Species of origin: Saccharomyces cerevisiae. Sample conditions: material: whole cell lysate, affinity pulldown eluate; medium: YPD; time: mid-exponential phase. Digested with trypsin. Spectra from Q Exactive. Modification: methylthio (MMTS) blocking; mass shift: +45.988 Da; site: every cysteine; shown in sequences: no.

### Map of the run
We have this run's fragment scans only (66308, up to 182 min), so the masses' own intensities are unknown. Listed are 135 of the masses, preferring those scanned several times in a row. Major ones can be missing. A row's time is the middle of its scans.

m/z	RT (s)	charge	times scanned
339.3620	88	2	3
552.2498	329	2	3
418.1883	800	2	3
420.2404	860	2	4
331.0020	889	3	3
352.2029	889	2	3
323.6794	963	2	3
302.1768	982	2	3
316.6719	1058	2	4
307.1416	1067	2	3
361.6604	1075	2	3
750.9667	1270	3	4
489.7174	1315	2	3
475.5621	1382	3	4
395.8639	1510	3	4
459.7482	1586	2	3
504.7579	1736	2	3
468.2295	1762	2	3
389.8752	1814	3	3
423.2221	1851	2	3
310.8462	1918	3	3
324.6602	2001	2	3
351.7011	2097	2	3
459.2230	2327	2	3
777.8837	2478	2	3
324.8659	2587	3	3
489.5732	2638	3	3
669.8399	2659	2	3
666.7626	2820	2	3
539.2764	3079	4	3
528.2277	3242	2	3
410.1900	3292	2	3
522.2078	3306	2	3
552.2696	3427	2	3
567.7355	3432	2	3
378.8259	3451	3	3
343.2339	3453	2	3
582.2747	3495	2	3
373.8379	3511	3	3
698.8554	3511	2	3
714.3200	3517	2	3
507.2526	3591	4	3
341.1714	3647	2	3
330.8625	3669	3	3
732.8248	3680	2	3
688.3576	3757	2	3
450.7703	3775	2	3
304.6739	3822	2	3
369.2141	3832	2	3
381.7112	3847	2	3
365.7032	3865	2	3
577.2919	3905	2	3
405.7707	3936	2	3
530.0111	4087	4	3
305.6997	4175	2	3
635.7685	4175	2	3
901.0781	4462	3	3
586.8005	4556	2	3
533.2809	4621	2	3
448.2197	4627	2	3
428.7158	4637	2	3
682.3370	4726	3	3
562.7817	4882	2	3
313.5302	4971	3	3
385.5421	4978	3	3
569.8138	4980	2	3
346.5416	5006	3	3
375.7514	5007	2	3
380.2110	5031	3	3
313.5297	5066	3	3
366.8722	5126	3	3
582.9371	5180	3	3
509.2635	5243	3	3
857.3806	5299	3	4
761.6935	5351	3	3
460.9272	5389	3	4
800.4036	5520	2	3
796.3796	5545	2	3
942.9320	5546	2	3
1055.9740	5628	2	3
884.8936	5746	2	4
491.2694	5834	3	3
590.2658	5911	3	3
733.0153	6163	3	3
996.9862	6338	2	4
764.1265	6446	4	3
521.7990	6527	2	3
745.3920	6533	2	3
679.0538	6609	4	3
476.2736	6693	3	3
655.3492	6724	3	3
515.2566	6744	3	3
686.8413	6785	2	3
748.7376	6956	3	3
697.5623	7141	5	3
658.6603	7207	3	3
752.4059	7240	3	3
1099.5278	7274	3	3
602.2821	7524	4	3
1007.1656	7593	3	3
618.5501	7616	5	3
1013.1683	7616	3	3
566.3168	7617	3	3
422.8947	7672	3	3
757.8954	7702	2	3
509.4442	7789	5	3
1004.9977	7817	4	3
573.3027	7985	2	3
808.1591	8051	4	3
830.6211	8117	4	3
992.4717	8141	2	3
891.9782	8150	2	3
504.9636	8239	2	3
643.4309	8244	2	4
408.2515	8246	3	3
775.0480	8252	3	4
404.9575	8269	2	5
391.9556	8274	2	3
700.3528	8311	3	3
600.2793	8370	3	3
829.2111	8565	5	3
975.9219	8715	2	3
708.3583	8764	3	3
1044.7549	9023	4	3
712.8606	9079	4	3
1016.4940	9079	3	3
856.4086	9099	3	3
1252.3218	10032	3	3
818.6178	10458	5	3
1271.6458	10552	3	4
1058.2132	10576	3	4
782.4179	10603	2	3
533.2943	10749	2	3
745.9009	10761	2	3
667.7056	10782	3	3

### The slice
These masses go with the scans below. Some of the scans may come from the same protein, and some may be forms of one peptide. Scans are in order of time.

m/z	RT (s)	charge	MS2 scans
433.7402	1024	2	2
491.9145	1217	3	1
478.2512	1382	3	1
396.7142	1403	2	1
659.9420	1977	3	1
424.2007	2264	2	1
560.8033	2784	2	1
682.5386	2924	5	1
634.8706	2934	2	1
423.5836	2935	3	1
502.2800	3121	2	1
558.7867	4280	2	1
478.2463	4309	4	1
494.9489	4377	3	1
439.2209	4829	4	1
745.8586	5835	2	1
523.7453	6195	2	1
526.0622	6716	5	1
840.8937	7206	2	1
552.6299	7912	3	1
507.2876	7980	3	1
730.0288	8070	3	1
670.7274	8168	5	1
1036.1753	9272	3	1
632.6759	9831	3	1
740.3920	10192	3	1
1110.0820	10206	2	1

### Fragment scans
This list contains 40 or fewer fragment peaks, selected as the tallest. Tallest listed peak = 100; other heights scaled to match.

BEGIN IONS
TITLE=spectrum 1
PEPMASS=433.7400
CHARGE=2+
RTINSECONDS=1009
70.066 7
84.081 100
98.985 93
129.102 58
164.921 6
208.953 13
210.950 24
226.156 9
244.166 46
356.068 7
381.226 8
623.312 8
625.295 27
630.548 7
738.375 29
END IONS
Peaks accounted for:
- imm. K-NH3, 84.081
- y1-H2O, 129.102
- y2, 244.166
- y6, 738.375
- y5, 625.295
- y2-H2O, 226.156
- b5, 623.312
- y3, 381.226
- imm. P, 70.066
Suggested sequence: KLEDHPK
Assignment confidence: 99%
Protein: Elongation factor 1-alpha (TEF1, P02994)

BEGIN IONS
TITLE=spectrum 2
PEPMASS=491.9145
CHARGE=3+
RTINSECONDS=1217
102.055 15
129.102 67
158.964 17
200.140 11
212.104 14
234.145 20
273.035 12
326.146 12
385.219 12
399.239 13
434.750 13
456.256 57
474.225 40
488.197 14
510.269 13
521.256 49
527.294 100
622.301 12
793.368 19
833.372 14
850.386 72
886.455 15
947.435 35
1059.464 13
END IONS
Peaks accounted for:
- b5, 527.294
- y9, 850.386
- y1-H2O, 129.102
- b4, 456.256
- y5, 521.256
- y10++, 474.225
- y10, 947.435
- y2, 234.145
- y8, 793.368
- imm. E, 102.055
- internal-PGG, 212.104
- b5-NH3, 510.269
- y6, 622.301
- b3, 385.219
- internal-PGGN, 326.146
Suggested sequence: KQQAAPGGNTSEASK
Assignment confidence: 99%
Protein: Ras-like protein 2 (RAS2, P01120)

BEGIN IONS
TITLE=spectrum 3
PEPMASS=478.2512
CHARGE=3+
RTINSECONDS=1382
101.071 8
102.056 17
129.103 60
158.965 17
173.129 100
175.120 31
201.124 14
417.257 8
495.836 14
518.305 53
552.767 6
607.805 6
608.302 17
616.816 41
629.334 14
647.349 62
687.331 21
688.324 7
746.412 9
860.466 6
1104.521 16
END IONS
Peaks accounted for:
- a2, 173.129
- y5, 647.349
- y4, 518.305
- y10++, 616.816
- y1, 175.120
- b6, 687.331
- imm. E, 102.056
- y10-NH3++, 608.302
- y9, 1104.521
- b2, 201.124
- y5-H2O, 629.334
- y6, 746.412
- y3, 417.257
- y10-H2O++, 607.805
- y9++, 552.767
- y7, 860.466
Suggested sequence: TVKDENVETNKR
Assignment confidence: 99%
Protein: Inner nuclear membrane protein HEH2 (HEH2, Q03281)

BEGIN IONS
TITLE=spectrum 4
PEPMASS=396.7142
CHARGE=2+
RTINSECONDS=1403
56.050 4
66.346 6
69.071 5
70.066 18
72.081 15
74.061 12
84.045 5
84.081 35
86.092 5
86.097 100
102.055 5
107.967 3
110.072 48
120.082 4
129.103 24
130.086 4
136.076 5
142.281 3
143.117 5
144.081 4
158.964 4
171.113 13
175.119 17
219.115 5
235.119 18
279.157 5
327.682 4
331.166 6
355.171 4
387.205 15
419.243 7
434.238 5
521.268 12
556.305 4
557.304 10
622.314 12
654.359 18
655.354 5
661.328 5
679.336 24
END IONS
Peaks accounted for:
- imm. L/I, 86.097
- y7, 679.336
- y1, 175.119
- b2, 171.113
- y5, 521.268
- imm. T, 74.061
- y6, 622.314
- y7-H2O++, 331.166
- y4, 434.238
- a2, 143.117
- y7-H2O, 661.328
Suggested sequence: IGTSTASR
Assignment confidence: 99%
Protein: Transcriptional regulatory protein PHO23 (PHO23, P50947)

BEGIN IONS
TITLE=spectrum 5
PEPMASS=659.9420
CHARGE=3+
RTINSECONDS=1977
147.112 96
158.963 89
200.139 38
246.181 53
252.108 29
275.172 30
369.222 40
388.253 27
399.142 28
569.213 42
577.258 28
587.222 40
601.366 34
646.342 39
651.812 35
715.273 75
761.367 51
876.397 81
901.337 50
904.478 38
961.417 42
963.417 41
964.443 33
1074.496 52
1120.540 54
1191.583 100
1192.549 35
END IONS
Peaks accounted for:
- y1, 147.112
- y7, 876.397
- b6, 715.273
- y6, 761.367
- b8, 901.337
- b5-H2O, 569.213
- y8, 963.417
- b5, 587.222
- y5, 646.342
- y2, 275.172
- b2, 252.108
- b3, 399.142
- y3, 388.253
Suggested sequence: HNM[+15.9949]STQADNSDDEELQK
Assignment confidence: 99%
Protein: Class E vacuolar protein-sorting machinery protein HSE1 (HSE1, P38753)
Likely co-fragmented peptide: KASETSDQNIVK [z=2] - b2 200.139, y2 246.181, y5 601.366, b9 961.417, b10 1074.496, y10 1120.540, y11 1191.583

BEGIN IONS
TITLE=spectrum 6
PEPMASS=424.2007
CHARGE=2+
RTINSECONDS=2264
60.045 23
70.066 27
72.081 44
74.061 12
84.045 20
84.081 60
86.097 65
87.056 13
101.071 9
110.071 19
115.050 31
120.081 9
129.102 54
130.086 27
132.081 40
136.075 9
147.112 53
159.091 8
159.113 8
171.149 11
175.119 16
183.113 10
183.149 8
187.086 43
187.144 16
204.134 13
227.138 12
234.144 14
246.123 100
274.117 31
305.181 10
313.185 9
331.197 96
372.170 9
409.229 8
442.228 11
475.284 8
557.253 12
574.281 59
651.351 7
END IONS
Peaks accounted for:
- a2, 246.123
- y3, 331.197
- imm. K-NH3, 84.081
- y5, 574.281
- y1-H2O, 129.102
- y1, 147.112
- b2, 274.117
- imm. P, 70.066
- y1-NH3, 130.086
- a1, 60.045
- imm. E-H2O, 84.045
- y2, 234.144
- imm. N, 87.056
- y5-NH3, 557.253
- y4-H2O, 442.228
- y3-H2O, 313.185
- y6-NH3++, 372.170
- imm. W, 159.091
Suggested sequence: SWNEPSK
Assignment confidence: 99%
Protein: Nucleoporin NUP188 (NUP188, P52593)

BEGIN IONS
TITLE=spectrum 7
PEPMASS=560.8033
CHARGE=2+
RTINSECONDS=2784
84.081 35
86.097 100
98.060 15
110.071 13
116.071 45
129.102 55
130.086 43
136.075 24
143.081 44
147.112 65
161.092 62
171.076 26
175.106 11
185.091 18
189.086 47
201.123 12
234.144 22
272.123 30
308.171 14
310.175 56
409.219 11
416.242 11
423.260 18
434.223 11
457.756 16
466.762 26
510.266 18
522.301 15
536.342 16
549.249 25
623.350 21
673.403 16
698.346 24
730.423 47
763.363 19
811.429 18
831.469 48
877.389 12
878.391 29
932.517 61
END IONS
Peaks accounted for:
- imm. L/I, 86.097
- y1, 147.112
- a2, 161.092
- y8, 932.517
- y2, 310.175
- y1-H2O, 129.102
- y7, 831.469
- b2, 189.086
- y6, 730.423
- y1-NH3, 130.086
- imm. K-NH3, 84.081
- b3-H2O, 272.123
- b2-H2O, 171.076
- y8++, 466.762
- b7, 698.346
- imm. Y, 136.075
- y3, 423.260
- b8, 811.429
- y4, 536.342
- y5, 673.403
- y8-H2O++, 457.756
- internal-GHL, 308.171
- imm. H, 110.071
- y7++, 416.242
- internal-TGHL, 409.219
Suggested sequence: STTTGHLIYK
Assignment confidence: 99%
Protein: Elongation factor 1-alpha (TEF1, P02994)

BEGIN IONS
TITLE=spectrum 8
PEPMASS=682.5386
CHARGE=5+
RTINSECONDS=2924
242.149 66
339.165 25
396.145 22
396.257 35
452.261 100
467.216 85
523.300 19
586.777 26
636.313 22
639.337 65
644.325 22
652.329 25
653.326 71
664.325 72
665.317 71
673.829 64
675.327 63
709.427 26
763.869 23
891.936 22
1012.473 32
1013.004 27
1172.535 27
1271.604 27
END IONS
Peaks accounted for:
- y4, 452.261
- b2, 242.149
- b11, 1271.604
- b10, 1172.535
- y17++, 1013.004
- b10++, 586.777
- y13-NH3++, 763.869
- b11++, 636.313
- y11++, 644.325
- y5, 523.300
Suggested sequence: LQEQEKESAEVLPQQQQQHQQQN[+0.9840]QAPAHK
Assignment confidence: 30%
Alternative assignments: LQEQEKESAEVLPQQQQQHQQQNQAPAHK with an M+1 precursor, probability 20%; LQEQEKESAEVLPQQQQQHQQQNQ[+0.9840]APAHK, probability 5%; LQEQEKESAEVLPQQQQQHQQ[+0.9840]QNQAPAHK, probability 5%; something else, probability 40%
Protein: Class E vacuolar protein-sorting machinery protein HSE1 (HSE1, P38753), if the peptide is right

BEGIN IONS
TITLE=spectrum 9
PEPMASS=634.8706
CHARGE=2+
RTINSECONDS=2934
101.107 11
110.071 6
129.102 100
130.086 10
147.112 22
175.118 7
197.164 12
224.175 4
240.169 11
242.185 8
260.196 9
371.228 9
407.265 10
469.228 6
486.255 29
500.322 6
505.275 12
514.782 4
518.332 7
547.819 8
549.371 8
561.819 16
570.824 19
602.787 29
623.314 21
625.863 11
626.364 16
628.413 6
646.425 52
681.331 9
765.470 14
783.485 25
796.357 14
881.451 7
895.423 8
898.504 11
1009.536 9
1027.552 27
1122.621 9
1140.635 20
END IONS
Relative to scan 1, this peptide measures about 402.26 Da heavier. Shared peaks include that scan's b5. Moved by the same mass: scan 1's y2 to 646.425 (y5 here), y3 to 783.485 (y6 here), y5 to 1027.552 (y8 here), y6 to 1140.635 (y9 here).
Peaks accounted for:
- y1-H2O, 129.102
- y5, 646.425
- b4, 486.255
- y8, 1027.552
- y6, 783.485
- y1, 147.112
- b5, 623.314
- y9, 1140.635
- y9++, 570.824
- prec-NH3++, 626.364
- b9++, 561.819
- b8++, 505.275
- a1, 101.107
- y7, 898.504
- prec-H2O++, 625.863
- internal-PK[+14.0157], 240.169
- y1-NH3, 130.086
- y3, 407.265
- b8, 1009.536
- b3, 371.228
- b9, 1122.621
- y2, 260.196
- y4, 549.371
- b2, 242.185
- imm. H, 110.071
- b4-NH3, 469.228
- internal-PK[+14.0157]FL, 500.322
- b2-H2O, 224.175
Suggested sequence: KLEDHPK[+14.0157]FLK
Assignment confidence: 90%
Protein: Elongation factor 1-alpha (TEF1, P02994)

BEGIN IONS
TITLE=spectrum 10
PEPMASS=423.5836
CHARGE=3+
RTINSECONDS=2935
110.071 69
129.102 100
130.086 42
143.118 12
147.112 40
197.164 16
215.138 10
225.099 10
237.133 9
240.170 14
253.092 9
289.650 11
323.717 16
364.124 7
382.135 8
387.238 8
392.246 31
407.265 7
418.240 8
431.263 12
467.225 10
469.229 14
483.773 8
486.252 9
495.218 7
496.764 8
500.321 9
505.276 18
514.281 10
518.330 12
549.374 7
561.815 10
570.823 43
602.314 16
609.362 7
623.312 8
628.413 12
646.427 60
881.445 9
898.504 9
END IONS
The same neutral mass as scan 9, in a different charge state and at about the same time. Recurring here: that scan's b8++, b9++, y1, y3, y4, y5, y7 and y9++.
Peaks accounted for:
- y1-H2O, 129.102
- imm. H, 110.071
- y5, 646.427
- y9++, 570.823
- y1-NH3, 130.086
- y1, 147.112
- y6++, 392.246
- b8++, 505.276
- y5++, 323.717
- b4-NH3, 469.229
- internal-PK[+14.0157], 240.170
- internal-DH-CO, 225.099
- b9++, 561.815
- y8++, 514.281
- internal-PK[+14.0157]FL, 500.321
- internal-DH, 253.092
- y7, 898.504
- b4, 486.252
- b8-NH3++, 496.764
- b5, 623.312
- internal-EDH, 382.135
- internal-PK[+14.0157]F, 387.238
- y4, 549.374
- y3, 407.265
- internal-LEDH, 495.218
- internal-EDH-H2O, 364.124
Suggested sequence: KLEDHPK[+14.0157]FLK
Assignment confidence: 90%
Protein: Elongation factor 1-alpha (TEF1, P02994)

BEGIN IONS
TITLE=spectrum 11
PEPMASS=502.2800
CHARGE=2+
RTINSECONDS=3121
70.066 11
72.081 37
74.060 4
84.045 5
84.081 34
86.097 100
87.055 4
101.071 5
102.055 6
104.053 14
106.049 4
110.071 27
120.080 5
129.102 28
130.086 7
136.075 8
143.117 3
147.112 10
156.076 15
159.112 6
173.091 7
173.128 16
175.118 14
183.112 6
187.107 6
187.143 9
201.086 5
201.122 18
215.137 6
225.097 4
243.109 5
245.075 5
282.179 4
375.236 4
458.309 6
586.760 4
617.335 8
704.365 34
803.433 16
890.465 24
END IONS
Peaks accounted for:
- imm. L/I, 86.097
- imm. V, 72.081
- y6, 704.365
- y8, 890.465
- b2, 201.122
- y7, 803.433
- a2, 173.128
- y1, 175.118
- y5, 617.335
- internal-SV, 187.107
- b2-H2O, 183.112
- internal-SV-CO, 159.112
- imm. Q-NH3, 84.045
- internal-NQ, 243.109
- imm. Q, 101.071
- b3-H2O, 282.179
- y3, 375.236
- imm. N, 87.055
Suggested sequence: ISVSNQSIR
Assignment confidence: 99%
Protein: ARF guanine-nucleotide exchange factor 1 (GEA1, P47102)

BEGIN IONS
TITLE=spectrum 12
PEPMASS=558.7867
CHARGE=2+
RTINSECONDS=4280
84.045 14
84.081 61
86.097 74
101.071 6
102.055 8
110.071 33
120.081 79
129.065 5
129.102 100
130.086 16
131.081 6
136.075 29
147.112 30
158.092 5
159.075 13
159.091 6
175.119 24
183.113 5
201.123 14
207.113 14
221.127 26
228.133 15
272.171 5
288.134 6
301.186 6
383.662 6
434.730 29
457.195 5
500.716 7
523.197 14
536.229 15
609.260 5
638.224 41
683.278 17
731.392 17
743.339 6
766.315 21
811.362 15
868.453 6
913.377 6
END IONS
Peaks accounted for:
- y1-H2O, 129.102
- imm. F, 120.081
- imm. L/I, 86.097
- imm. K-NH3, 84.081
- imm. H, 110.071
- y1, 147.112
- y7++, 434.730
- a2, 221.127
- y6, 731.392
- y1-NH3, 130.086
- imm. E-H2O, 84.045
- imm. E, 102.055
- y7, 868.453
- b6, 743.339
Suggested sequence: TFHDELNLK
Assignment confidence: 99%
Protein: Nucleoporin NUP188 (NUP188, P52593)

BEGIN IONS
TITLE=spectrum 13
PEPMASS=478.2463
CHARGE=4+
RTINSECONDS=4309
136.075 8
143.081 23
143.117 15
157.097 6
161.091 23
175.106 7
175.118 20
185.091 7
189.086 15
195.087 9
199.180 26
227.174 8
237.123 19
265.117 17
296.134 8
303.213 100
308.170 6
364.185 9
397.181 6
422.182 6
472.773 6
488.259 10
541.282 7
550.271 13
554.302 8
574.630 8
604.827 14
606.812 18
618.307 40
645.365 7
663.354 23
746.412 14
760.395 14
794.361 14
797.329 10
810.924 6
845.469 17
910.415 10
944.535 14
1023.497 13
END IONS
Peaks accounted for:
- y2, 303.213
- internal-LI-CO, 199.180
- y11++, 663.354
- a2, 161.091
- y1, 175.118
- y10++, 606.812
- b2, 189.086
- y7, 794.361
- y13++, 760.395
- y9++, 550.271
- y12+++, 488.259
- internal-GH, 195.087
- imm. Y, 136.075
- internal-LI, 227.174
- y15+++, 574.630
- internal-TGH, 296.134
- y6, 645.365
- internal-TTGH, 397.181
- y14++, 810.924
- internal-GHL, 308.170
Suggested sequence: STTTGHLIYK[+14.0157]CGGIDKR
Assignment confidence: 90%
Protein: Elongation factor 1-alpha (TEF1, P02994)

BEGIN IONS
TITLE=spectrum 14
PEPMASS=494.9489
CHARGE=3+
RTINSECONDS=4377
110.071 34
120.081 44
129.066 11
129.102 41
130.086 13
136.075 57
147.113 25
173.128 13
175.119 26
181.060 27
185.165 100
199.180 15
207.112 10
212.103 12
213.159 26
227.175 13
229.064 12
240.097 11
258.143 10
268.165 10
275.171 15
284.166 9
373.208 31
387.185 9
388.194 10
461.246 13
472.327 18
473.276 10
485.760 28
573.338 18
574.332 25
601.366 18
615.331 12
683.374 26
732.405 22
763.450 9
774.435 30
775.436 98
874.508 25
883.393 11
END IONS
Peaks accounted for:
- imm. Y, 136.075
- y1-H2O, 129.102
- y3, 373.208
- y6, 683.374
- y1, 147.113
- b5, 573.338
- y1-NH3, 130.086
- y2-H2O, 258.143
Suggested sequence: KAPYLVQPNVPEK
Assignment confidence: 90%
Protein: Class E vacuolar protein-sorting machinery protein HSE1 (HSE1, P38753)

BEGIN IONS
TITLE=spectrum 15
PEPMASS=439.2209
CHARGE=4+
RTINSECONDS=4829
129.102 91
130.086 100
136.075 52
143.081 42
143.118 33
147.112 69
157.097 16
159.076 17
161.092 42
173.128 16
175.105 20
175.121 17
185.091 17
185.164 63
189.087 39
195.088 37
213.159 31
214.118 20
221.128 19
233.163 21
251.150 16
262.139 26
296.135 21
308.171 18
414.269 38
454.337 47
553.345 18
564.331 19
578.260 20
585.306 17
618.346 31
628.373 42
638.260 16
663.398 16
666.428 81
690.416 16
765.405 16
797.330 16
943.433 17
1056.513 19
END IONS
Peaks accounted for:
- y1-NH3, 130.086
- y1-H2O, 129.102
- y1, 147.112
- imm. Y, 136.075
- a2, 161.092
- b2, 189.087
- y2, 262.139
- internal-TGH, 296.135
- y9, 1056.513
- internal-GHL, 308.171
- y8, 943.433
- y10++, 585.306
- y6, 638.260
Suggested sequence: STTTGHLIYK[+14.0157]CGGIDK
Assignment confidence: 40%
Alternative assignments: something else, probability 60%
Protein: Elongation factor 1-alpha (TEF1, P02994), if the peptide is right

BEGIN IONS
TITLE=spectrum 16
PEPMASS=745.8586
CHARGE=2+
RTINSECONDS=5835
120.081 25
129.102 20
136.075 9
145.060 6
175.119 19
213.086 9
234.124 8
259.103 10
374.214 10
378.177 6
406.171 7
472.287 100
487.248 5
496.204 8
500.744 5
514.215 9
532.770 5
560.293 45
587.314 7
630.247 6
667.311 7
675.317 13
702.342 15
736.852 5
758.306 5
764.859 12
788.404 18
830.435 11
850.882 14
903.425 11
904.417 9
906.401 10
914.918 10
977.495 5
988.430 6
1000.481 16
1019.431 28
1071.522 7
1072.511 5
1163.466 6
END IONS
Peaks accounted for:
- y4, 472.287
- b9, 1019.431
- imm. F, 120.081
- y1, 175.119
- y6, 702.342
- y7, 830.435
- b5, 514.215
- internal-DP, 213.086
- b5-H2O, 496.204
- y5, 587.314
- prec-H2O++, 736.852
- y8, 977.495
- y9++, 532.770
Suggested sequence: [-17.0265]-QLSDSFKDDPSLR
Assignment confidence: 99%
Protein: Class E vacuolar protein-sorting machinery protein HSE1 (HSE1, P38753)

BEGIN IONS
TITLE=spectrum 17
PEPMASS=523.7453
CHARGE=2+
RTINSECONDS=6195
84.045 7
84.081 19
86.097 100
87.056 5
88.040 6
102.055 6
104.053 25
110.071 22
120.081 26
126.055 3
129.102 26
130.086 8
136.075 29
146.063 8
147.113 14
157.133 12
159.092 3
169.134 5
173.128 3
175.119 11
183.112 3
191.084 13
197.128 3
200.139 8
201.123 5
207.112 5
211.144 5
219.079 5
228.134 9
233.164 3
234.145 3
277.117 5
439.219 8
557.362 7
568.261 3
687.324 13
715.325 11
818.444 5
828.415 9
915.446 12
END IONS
Peaks accounted for:
- imm. L/I, 86.097
- imm. Y, 136.075
- y1-H2O, 129.102
- imm. F, 120.081
- imm. M, 104.053
- imm. K-NH3, 84.081
- y1, 147.113
- a2, 191.084
- y7, 915.446
- y5, 715.325
- y6, 828.415
- y3, 439.219
- y1-NH3, 130.086
- imm. E-H2O, 84.045
- imm. E, 102.055
- internal-FE, 277.117
- internal-SL, 201.123
- b2, 219.079
- y4, 568.261
- internal-SL-H2O, 183.112
- internal-SL-CO, 173.128
Suggested sequence: MSLFEYEK
Assignment confidence: 99%
Protein: Class E vacuolar protein-sorting machinery protein HSE1 (HSE1, P38753)

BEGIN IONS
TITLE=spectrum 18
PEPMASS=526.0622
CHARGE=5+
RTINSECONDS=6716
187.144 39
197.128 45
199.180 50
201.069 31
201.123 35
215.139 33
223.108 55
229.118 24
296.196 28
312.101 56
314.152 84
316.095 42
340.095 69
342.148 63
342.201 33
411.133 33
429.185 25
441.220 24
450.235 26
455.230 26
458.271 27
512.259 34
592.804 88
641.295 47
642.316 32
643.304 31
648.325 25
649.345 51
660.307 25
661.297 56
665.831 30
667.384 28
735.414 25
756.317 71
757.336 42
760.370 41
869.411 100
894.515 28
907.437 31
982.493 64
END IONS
Peaks accounted for:
- y10++, 592.804
- y11++, 649.345
- y5++, 342.201
- y7++, 450.235
Suggested sequence: NSDDQQEAVELVIGLDSEHDKKR with an M+1 precursor
Assignment confidence: 60%
Alternative assignments: something else, probability 40%
Protein: Nucleoporin NUP188 (NUP188, P52593), if the peptide is right

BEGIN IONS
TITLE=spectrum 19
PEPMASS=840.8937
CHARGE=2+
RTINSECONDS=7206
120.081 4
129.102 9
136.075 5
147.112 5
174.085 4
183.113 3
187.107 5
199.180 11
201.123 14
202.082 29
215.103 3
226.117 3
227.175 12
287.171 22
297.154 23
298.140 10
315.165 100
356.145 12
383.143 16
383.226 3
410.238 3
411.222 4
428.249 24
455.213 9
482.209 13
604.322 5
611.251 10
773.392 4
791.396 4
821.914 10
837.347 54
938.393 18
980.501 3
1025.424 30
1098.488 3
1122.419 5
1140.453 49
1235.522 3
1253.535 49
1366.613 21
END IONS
Peaks accounted for:
- b3, 315.165
- y7, 837.347
- y10, 1140.453
- y11, 1253.535
- y9, 1025.424
- b2, 202.082
- b4, 428.249
- b3-H2O, 297.154
- a3, 287.171
- y12, 1366.613
- y8, 938.393
- y3, 383.143
- internal-SL, 201.123
- y4, 482.209
- internal-PEE, 356.145
- internal-LL, 227.175
- internal-LL-CO, 199.180
- b3-NH3, 298.140
- y5, 611.251
- y1-H2O, 129.102
- internal-PEEV, 455.213
- internal-VS, 187.107
- y1, 147.112
- b4-NH3, 411.222
- a2, 174.085
- internal-SL-H2O, 183.113
- y11-H2O, 1235.522
- b4-H2O, 410.238
Suggested sequence: NSLLLDSTPEEVSCK
Assignment confidence: 99%
Protein: Nucleoporin NUP188 (NUP188, P52593)

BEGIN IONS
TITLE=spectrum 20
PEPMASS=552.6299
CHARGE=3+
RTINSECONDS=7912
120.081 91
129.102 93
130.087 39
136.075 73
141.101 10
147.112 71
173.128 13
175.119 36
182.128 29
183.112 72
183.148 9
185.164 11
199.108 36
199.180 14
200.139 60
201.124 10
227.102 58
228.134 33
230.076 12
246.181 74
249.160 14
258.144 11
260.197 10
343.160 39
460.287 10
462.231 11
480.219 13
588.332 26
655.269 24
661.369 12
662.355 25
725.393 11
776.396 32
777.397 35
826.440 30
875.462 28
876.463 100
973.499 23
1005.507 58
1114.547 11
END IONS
Peaks accounted for:
- y1-H2O, 129.102
- imm. F, 120.081
- y2, 246.181
- y1, 147.112
- a2, 200.139
- y1-NH3, 130.087
- internal-IND, 343.160
- b2, 228.134
- y7, 826.440
- y5, 588.332
- y8, 973.499
- internal-HLND, 480.219
- y6, 725.393
Suggested sequence: QVINDLFTHLNDVK
Assignment confidence: 99%
Protein: ARF guanine-nucleotide exchange factor 1 (GEA1, P47102)

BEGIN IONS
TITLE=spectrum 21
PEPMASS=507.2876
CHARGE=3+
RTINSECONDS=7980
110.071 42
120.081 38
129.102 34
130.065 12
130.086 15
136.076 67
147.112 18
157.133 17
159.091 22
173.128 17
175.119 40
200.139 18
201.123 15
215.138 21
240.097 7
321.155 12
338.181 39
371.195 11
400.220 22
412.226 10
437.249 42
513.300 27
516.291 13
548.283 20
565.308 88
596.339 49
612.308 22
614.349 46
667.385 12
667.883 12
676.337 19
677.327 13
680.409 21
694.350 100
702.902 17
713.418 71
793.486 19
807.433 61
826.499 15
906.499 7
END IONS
Peaks accounted for:
- y5, 694.350
- y4, 565.308
- b7, 713.418
- imm. Y, 136.076
- y6, 807.433
- b6-H2O, 596.339
- b6, 614.349
- y3, 437.249
- y1, 175.119
- y2, 338.181
- b5, 513.300
- b4, 400.220
- internal-IT, 215.138
- y4-NH3, 548.283
- y5-H2O, 676.337
- internal-TV-CO, 173.128
- internal-TV, 201.123
- b8, 826.499
- y5-NH3, 677.327
- y2-NH3, 321.155
- y7, 906.499
Suggested sequence: KGDVITVLEQVYR
Assignment confidence: 99%
Protein: Class E vacuolar protein-sorting machinery protein HSE1 (HSE1, P38753)

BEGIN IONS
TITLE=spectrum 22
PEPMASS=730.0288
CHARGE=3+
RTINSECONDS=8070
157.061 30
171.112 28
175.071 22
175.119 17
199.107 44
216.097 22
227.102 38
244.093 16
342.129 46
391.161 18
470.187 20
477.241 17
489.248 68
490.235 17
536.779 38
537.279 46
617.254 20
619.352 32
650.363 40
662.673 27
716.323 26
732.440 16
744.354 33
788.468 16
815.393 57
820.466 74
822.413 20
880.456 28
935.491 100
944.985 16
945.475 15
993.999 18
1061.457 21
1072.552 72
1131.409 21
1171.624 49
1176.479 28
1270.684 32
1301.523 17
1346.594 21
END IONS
Peaks accounted for: no assignments
Suggested sequence: not identified

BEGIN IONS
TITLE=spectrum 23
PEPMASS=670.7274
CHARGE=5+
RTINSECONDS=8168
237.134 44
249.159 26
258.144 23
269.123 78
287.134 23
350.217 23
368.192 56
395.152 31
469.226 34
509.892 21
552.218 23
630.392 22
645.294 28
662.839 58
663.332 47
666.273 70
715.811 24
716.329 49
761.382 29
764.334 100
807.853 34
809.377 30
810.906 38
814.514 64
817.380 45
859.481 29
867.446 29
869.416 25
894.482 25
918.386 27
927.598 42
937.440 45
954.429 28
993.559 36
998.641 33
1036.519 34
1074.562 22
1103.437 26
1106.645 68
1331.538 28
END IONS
Peaks accounted for:
- y13++, 764.334
- b3-H2O, 269.123
- y11++, 666.273
- b4-H2O, 368.192
- y6, 716.329
- y7, 817.380
- y14++, 807.853
- y3, 395.152
- y8, 954.429
- y11, 1331.538
- y5, 645.294
- y9, 1103.437
- y12++, 715.811
- b3, 287.134
- y9++, 552.218
- y13+++, 509.892
Suggested sequence: NATVIVLNHPGQISAGYSPVLDCHTAHIACR
Assignment confidence: 90%
Protein: Elongation factor 1-alpha (TEF1, P02994)

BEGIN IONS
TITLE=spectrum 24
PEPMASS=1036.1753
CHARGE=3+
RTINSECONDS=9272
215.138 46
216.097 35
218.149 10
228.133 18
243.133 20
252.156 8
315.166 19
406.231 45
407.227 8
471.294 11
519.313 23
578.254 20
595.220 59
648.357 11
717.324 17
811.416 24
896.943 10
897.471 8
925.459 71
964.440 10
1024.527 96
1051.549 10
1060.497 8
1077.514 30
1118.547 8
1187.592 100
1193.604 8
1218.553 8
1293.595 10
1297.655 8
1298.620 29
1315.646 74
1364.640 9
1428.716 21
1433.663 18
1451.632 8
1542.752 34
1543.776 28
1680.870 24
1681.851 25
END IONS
Peaks accounted for:
- y10, 1187.592
- y9, 1024.527
- y11, 1315.646
- y8, 925.459
- internal-IT, 215.138
- y4, 406.231
- b2, 216.097
- b9, 1077.514
- y11-NH3, 1298.620
- y7, 811.416
- y5, 519.313
- y12, 1428.716
- b5, 578.254
- internal-EI, 243.133
- internal-SLN, 315.166
- b13-H2O, 1433.663
- internal-LN, 228.133
- b13-H2O++, 717.324
- y6, 648.357
- b8, 964.440
- b11, 1293.595
- y2, 218.149
- b12, 1364.640
- y11-H2O, 1297.655
- b9-NH3, 1060.497
Suggested sequence: SQTNFKEEITDASLNLQYVNYEISTAK
Assignment confidence: 99%
Protein: Nucleoporin NUP188 (NUP188, P52593)

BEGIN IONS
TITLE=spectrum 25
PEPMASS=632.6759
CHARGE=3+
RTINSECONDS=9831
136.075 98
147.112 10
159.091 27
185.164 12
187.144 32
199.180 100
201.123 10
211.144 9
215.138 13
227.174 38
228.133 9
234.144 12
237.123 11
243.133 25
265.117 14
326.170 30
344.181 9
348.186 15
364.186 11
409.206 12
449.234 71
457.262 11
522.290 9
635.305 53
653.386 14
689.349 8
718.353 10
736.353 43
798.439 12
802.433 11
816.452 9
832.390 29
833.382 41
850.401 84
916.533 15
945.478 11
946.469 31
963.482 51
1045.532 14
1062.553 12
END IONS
Peaks accounted for:
- a2, 199.180
- imm. Y, 136.075
- y7, 850.401
- y4, 449.234
- y5, 635.305
- y8, 963.482
- y6, 736.353
- b2, 227.174
- internal-TI-CO, 187.144
- internal-LET-H2O, 326.170
- y7-H2O, 832.390
- imm. W, 159.091
- internal-LE, 243.133
- y3, 348.186
- b6-H2O, 653.386
- y9-NH3, 1045.532
- internal-TY, 265.117
- internal-TI, 215.138
- y9, 1062.553
- y2, 234.144
- y8-H2O, 945.478
- internal-TY-CO, 237.123
- internal-TYV, 364.186
- b4, 457.262
- y1, 147.112
- y6-H2O, 718.353
- internal-LET, 344.181
- internal-LN, 228.133
- b7-H2O, 816.452
Suggested sequence: LLETITYVLNTWTNSK
Assignment confidence: 99%
Protein: Nucleoporin NUP188 (NUP188, P52593)

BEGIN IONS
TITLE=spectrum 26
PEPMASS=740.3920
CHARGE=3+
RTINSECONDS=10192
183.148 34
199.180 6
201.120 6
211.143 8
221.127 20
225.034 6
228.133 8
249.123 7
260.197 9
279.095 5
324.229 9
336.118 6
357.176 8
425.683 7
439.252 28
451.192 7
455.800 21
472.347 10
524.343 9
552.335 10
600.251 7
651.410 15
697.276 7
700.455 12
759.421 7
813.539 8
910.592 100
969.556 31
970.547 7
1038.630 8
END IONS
Peaks accounted for:
- y8, 910.592
- internal-IP-CO, 183.148
- internal-DIPL, 439.252
- y8++, 455.800
- y6, 700.455
- internal-PLLDI, 552.335
- y4, 472.347
- y2, 260.197
- internal-IPL, 324.229
- b2, 228.133
- internal-IP, 211.143
- b3, 357.176
- y7, 813.539
- b6-NH3, 697.276
- internal-GYD, 336.118
- internal-YD, 279.095
Suggested sequence: INENENFGYDIPLLDIVLK
Assignment confidence: 90%
Protein: Nucleoporin NUP188 (NUP188, P52593)

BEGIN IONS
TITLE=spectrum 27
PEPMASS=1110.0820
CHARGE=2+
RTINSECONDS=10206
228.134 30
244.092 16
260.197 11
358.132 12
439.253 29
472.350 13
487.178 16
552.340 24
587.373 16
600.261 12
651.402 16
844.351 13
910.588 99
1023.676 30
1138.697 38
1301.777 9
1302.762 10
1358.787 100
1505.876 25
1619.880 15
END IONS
Same neutral mass as scan 26, in a different charge state and at about the same time. Recurring here: scan 26's b2, y2, y4 and y8.
Peaks accounted for:
- y12, 1358.787
- y8, 910.588
- y10, 1138.697
- y9, 1023.676
- b2, 228.134
- internal-DIPL, 439.253
- y13, 1505.876
- internal-PLLDI, 552.340
- y5, 587.373
- internal-NE, 244.092
- internal-NENE, 487.178
- y11++, 651.402
- y14, 1619.880
- y4, 472.350
- b7-NH3, 844.351
- b5, 600.261
- internal-NEN, 358.132
- y2, 260.197
- y11, 1301.777
Suggested sequence: INENENFGYDIPLLDIVLK
Assignment confidence: 99%
Protein: Nucleoporin NUP188 (NUP188, P52593)

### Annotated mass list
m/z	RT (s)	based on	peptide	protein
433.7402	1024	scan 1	KLEDHPK	TEF1
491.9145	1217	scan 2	KQQAAPGGNTSEASK	RAS2
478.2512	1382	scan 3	TVKDENVETNKR	HEH2
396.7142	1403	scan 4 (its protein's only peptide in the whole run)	IGTSTASR	PHO23 (rests on one peptide)
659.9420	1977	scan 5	HNM[+15.9949]STQADNSDDEELQK	HSE1
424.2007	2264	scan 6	SWNEPSK	NUP188
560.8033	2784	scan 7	STTTGHLIYK	TEF1
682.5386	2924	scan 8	LQEQEKESAEVLPQQQQQHQQQN[+0.9840]QAPAHK (only a guess)	HSE1, if the peptide is right
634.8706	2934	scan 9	KLEDHPK[+14.0157]FLK	TEF1
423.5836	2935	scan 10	KLEDHPK[+14.0157]FLK	TEF1
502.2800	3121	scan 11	ISVSNQSIR	GEA1
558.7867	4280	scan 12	TFHDELNLK	NUP188
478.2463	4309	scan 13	STTTGHLIYK[+14.0157]CGGIDKR	TEF1
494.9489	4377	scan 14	KAPYLVQPNVPEK	HSE1
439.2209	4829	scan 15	STTTGHLIYK[+14.0157]CGGIDK (only a guess)	TEF1, if the peptide is right
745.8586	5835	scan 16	[-17.0265]-QLSDSFKDDPSLR	HSE1
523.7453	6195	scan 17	MSLFEYEK	HSE1
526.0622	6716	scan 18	NSDDQQEAVELVIGLDSEHDKKR with an M+1 precursor (uncertain)	NUP188, if the peptide is right
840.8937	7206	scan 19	NSLLLDSTPEEVSCK	NUP188
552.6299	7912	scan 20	QVINDLFTHLNDVK	GEA1
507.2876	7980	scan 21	KGDVITVLEQVYR	HSE1
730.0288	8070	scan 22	no label	-
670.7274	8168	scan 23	NATVIVLNHPGQISAGYSPVLDCHTAHIACR	TEF1
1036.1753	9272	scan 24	SQTNFKEEITDASLNLQYVNYEISTAK	NUP188
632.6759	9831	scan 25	LLETITYVLNTWTNSK	NUP188
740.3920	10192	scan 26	INENENFGYDIPLLDIVLK	NUP188
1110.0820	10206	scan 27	INENENFGYDIPLLDIVLK	NUP188

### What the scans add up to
- Scans 1, 7, 9, 10, 13 and 23: 5 peptides of Elongation factor 1-alpha (TEF1, P02994). These scans cover residues 21-37, 339-369 and 384-393 of its 458 residues. Scan 15 may belong here too.
- Scans 5, 14, 16, 17 and 21: 5 peptides of Class E vacuolar protein-sorting machinery protein HSE1 (HSE1, P38753). These scans cover residues 116-128, 140-169, 173-180 and 240-252 of its 452 residues. Scan 8 may belong here too.
- Scans 6, 12, 19, 24, 25, 26 and 27: 6 peptides of Nucleoporin NUP188 (NUP188, P52593). These scans cover residues 1001-1031, 1121-1129, 1150-1168 and 1172-1205 of its 1655 residues. Scan 18 may belong here too.
- Scans 11 and 20: 2 peptides of ARF guanine-nucleotide exchange factor 1 (GEA1, P47102). These scans cover residues 891-899 and 1147-1160 of its 1408 residues.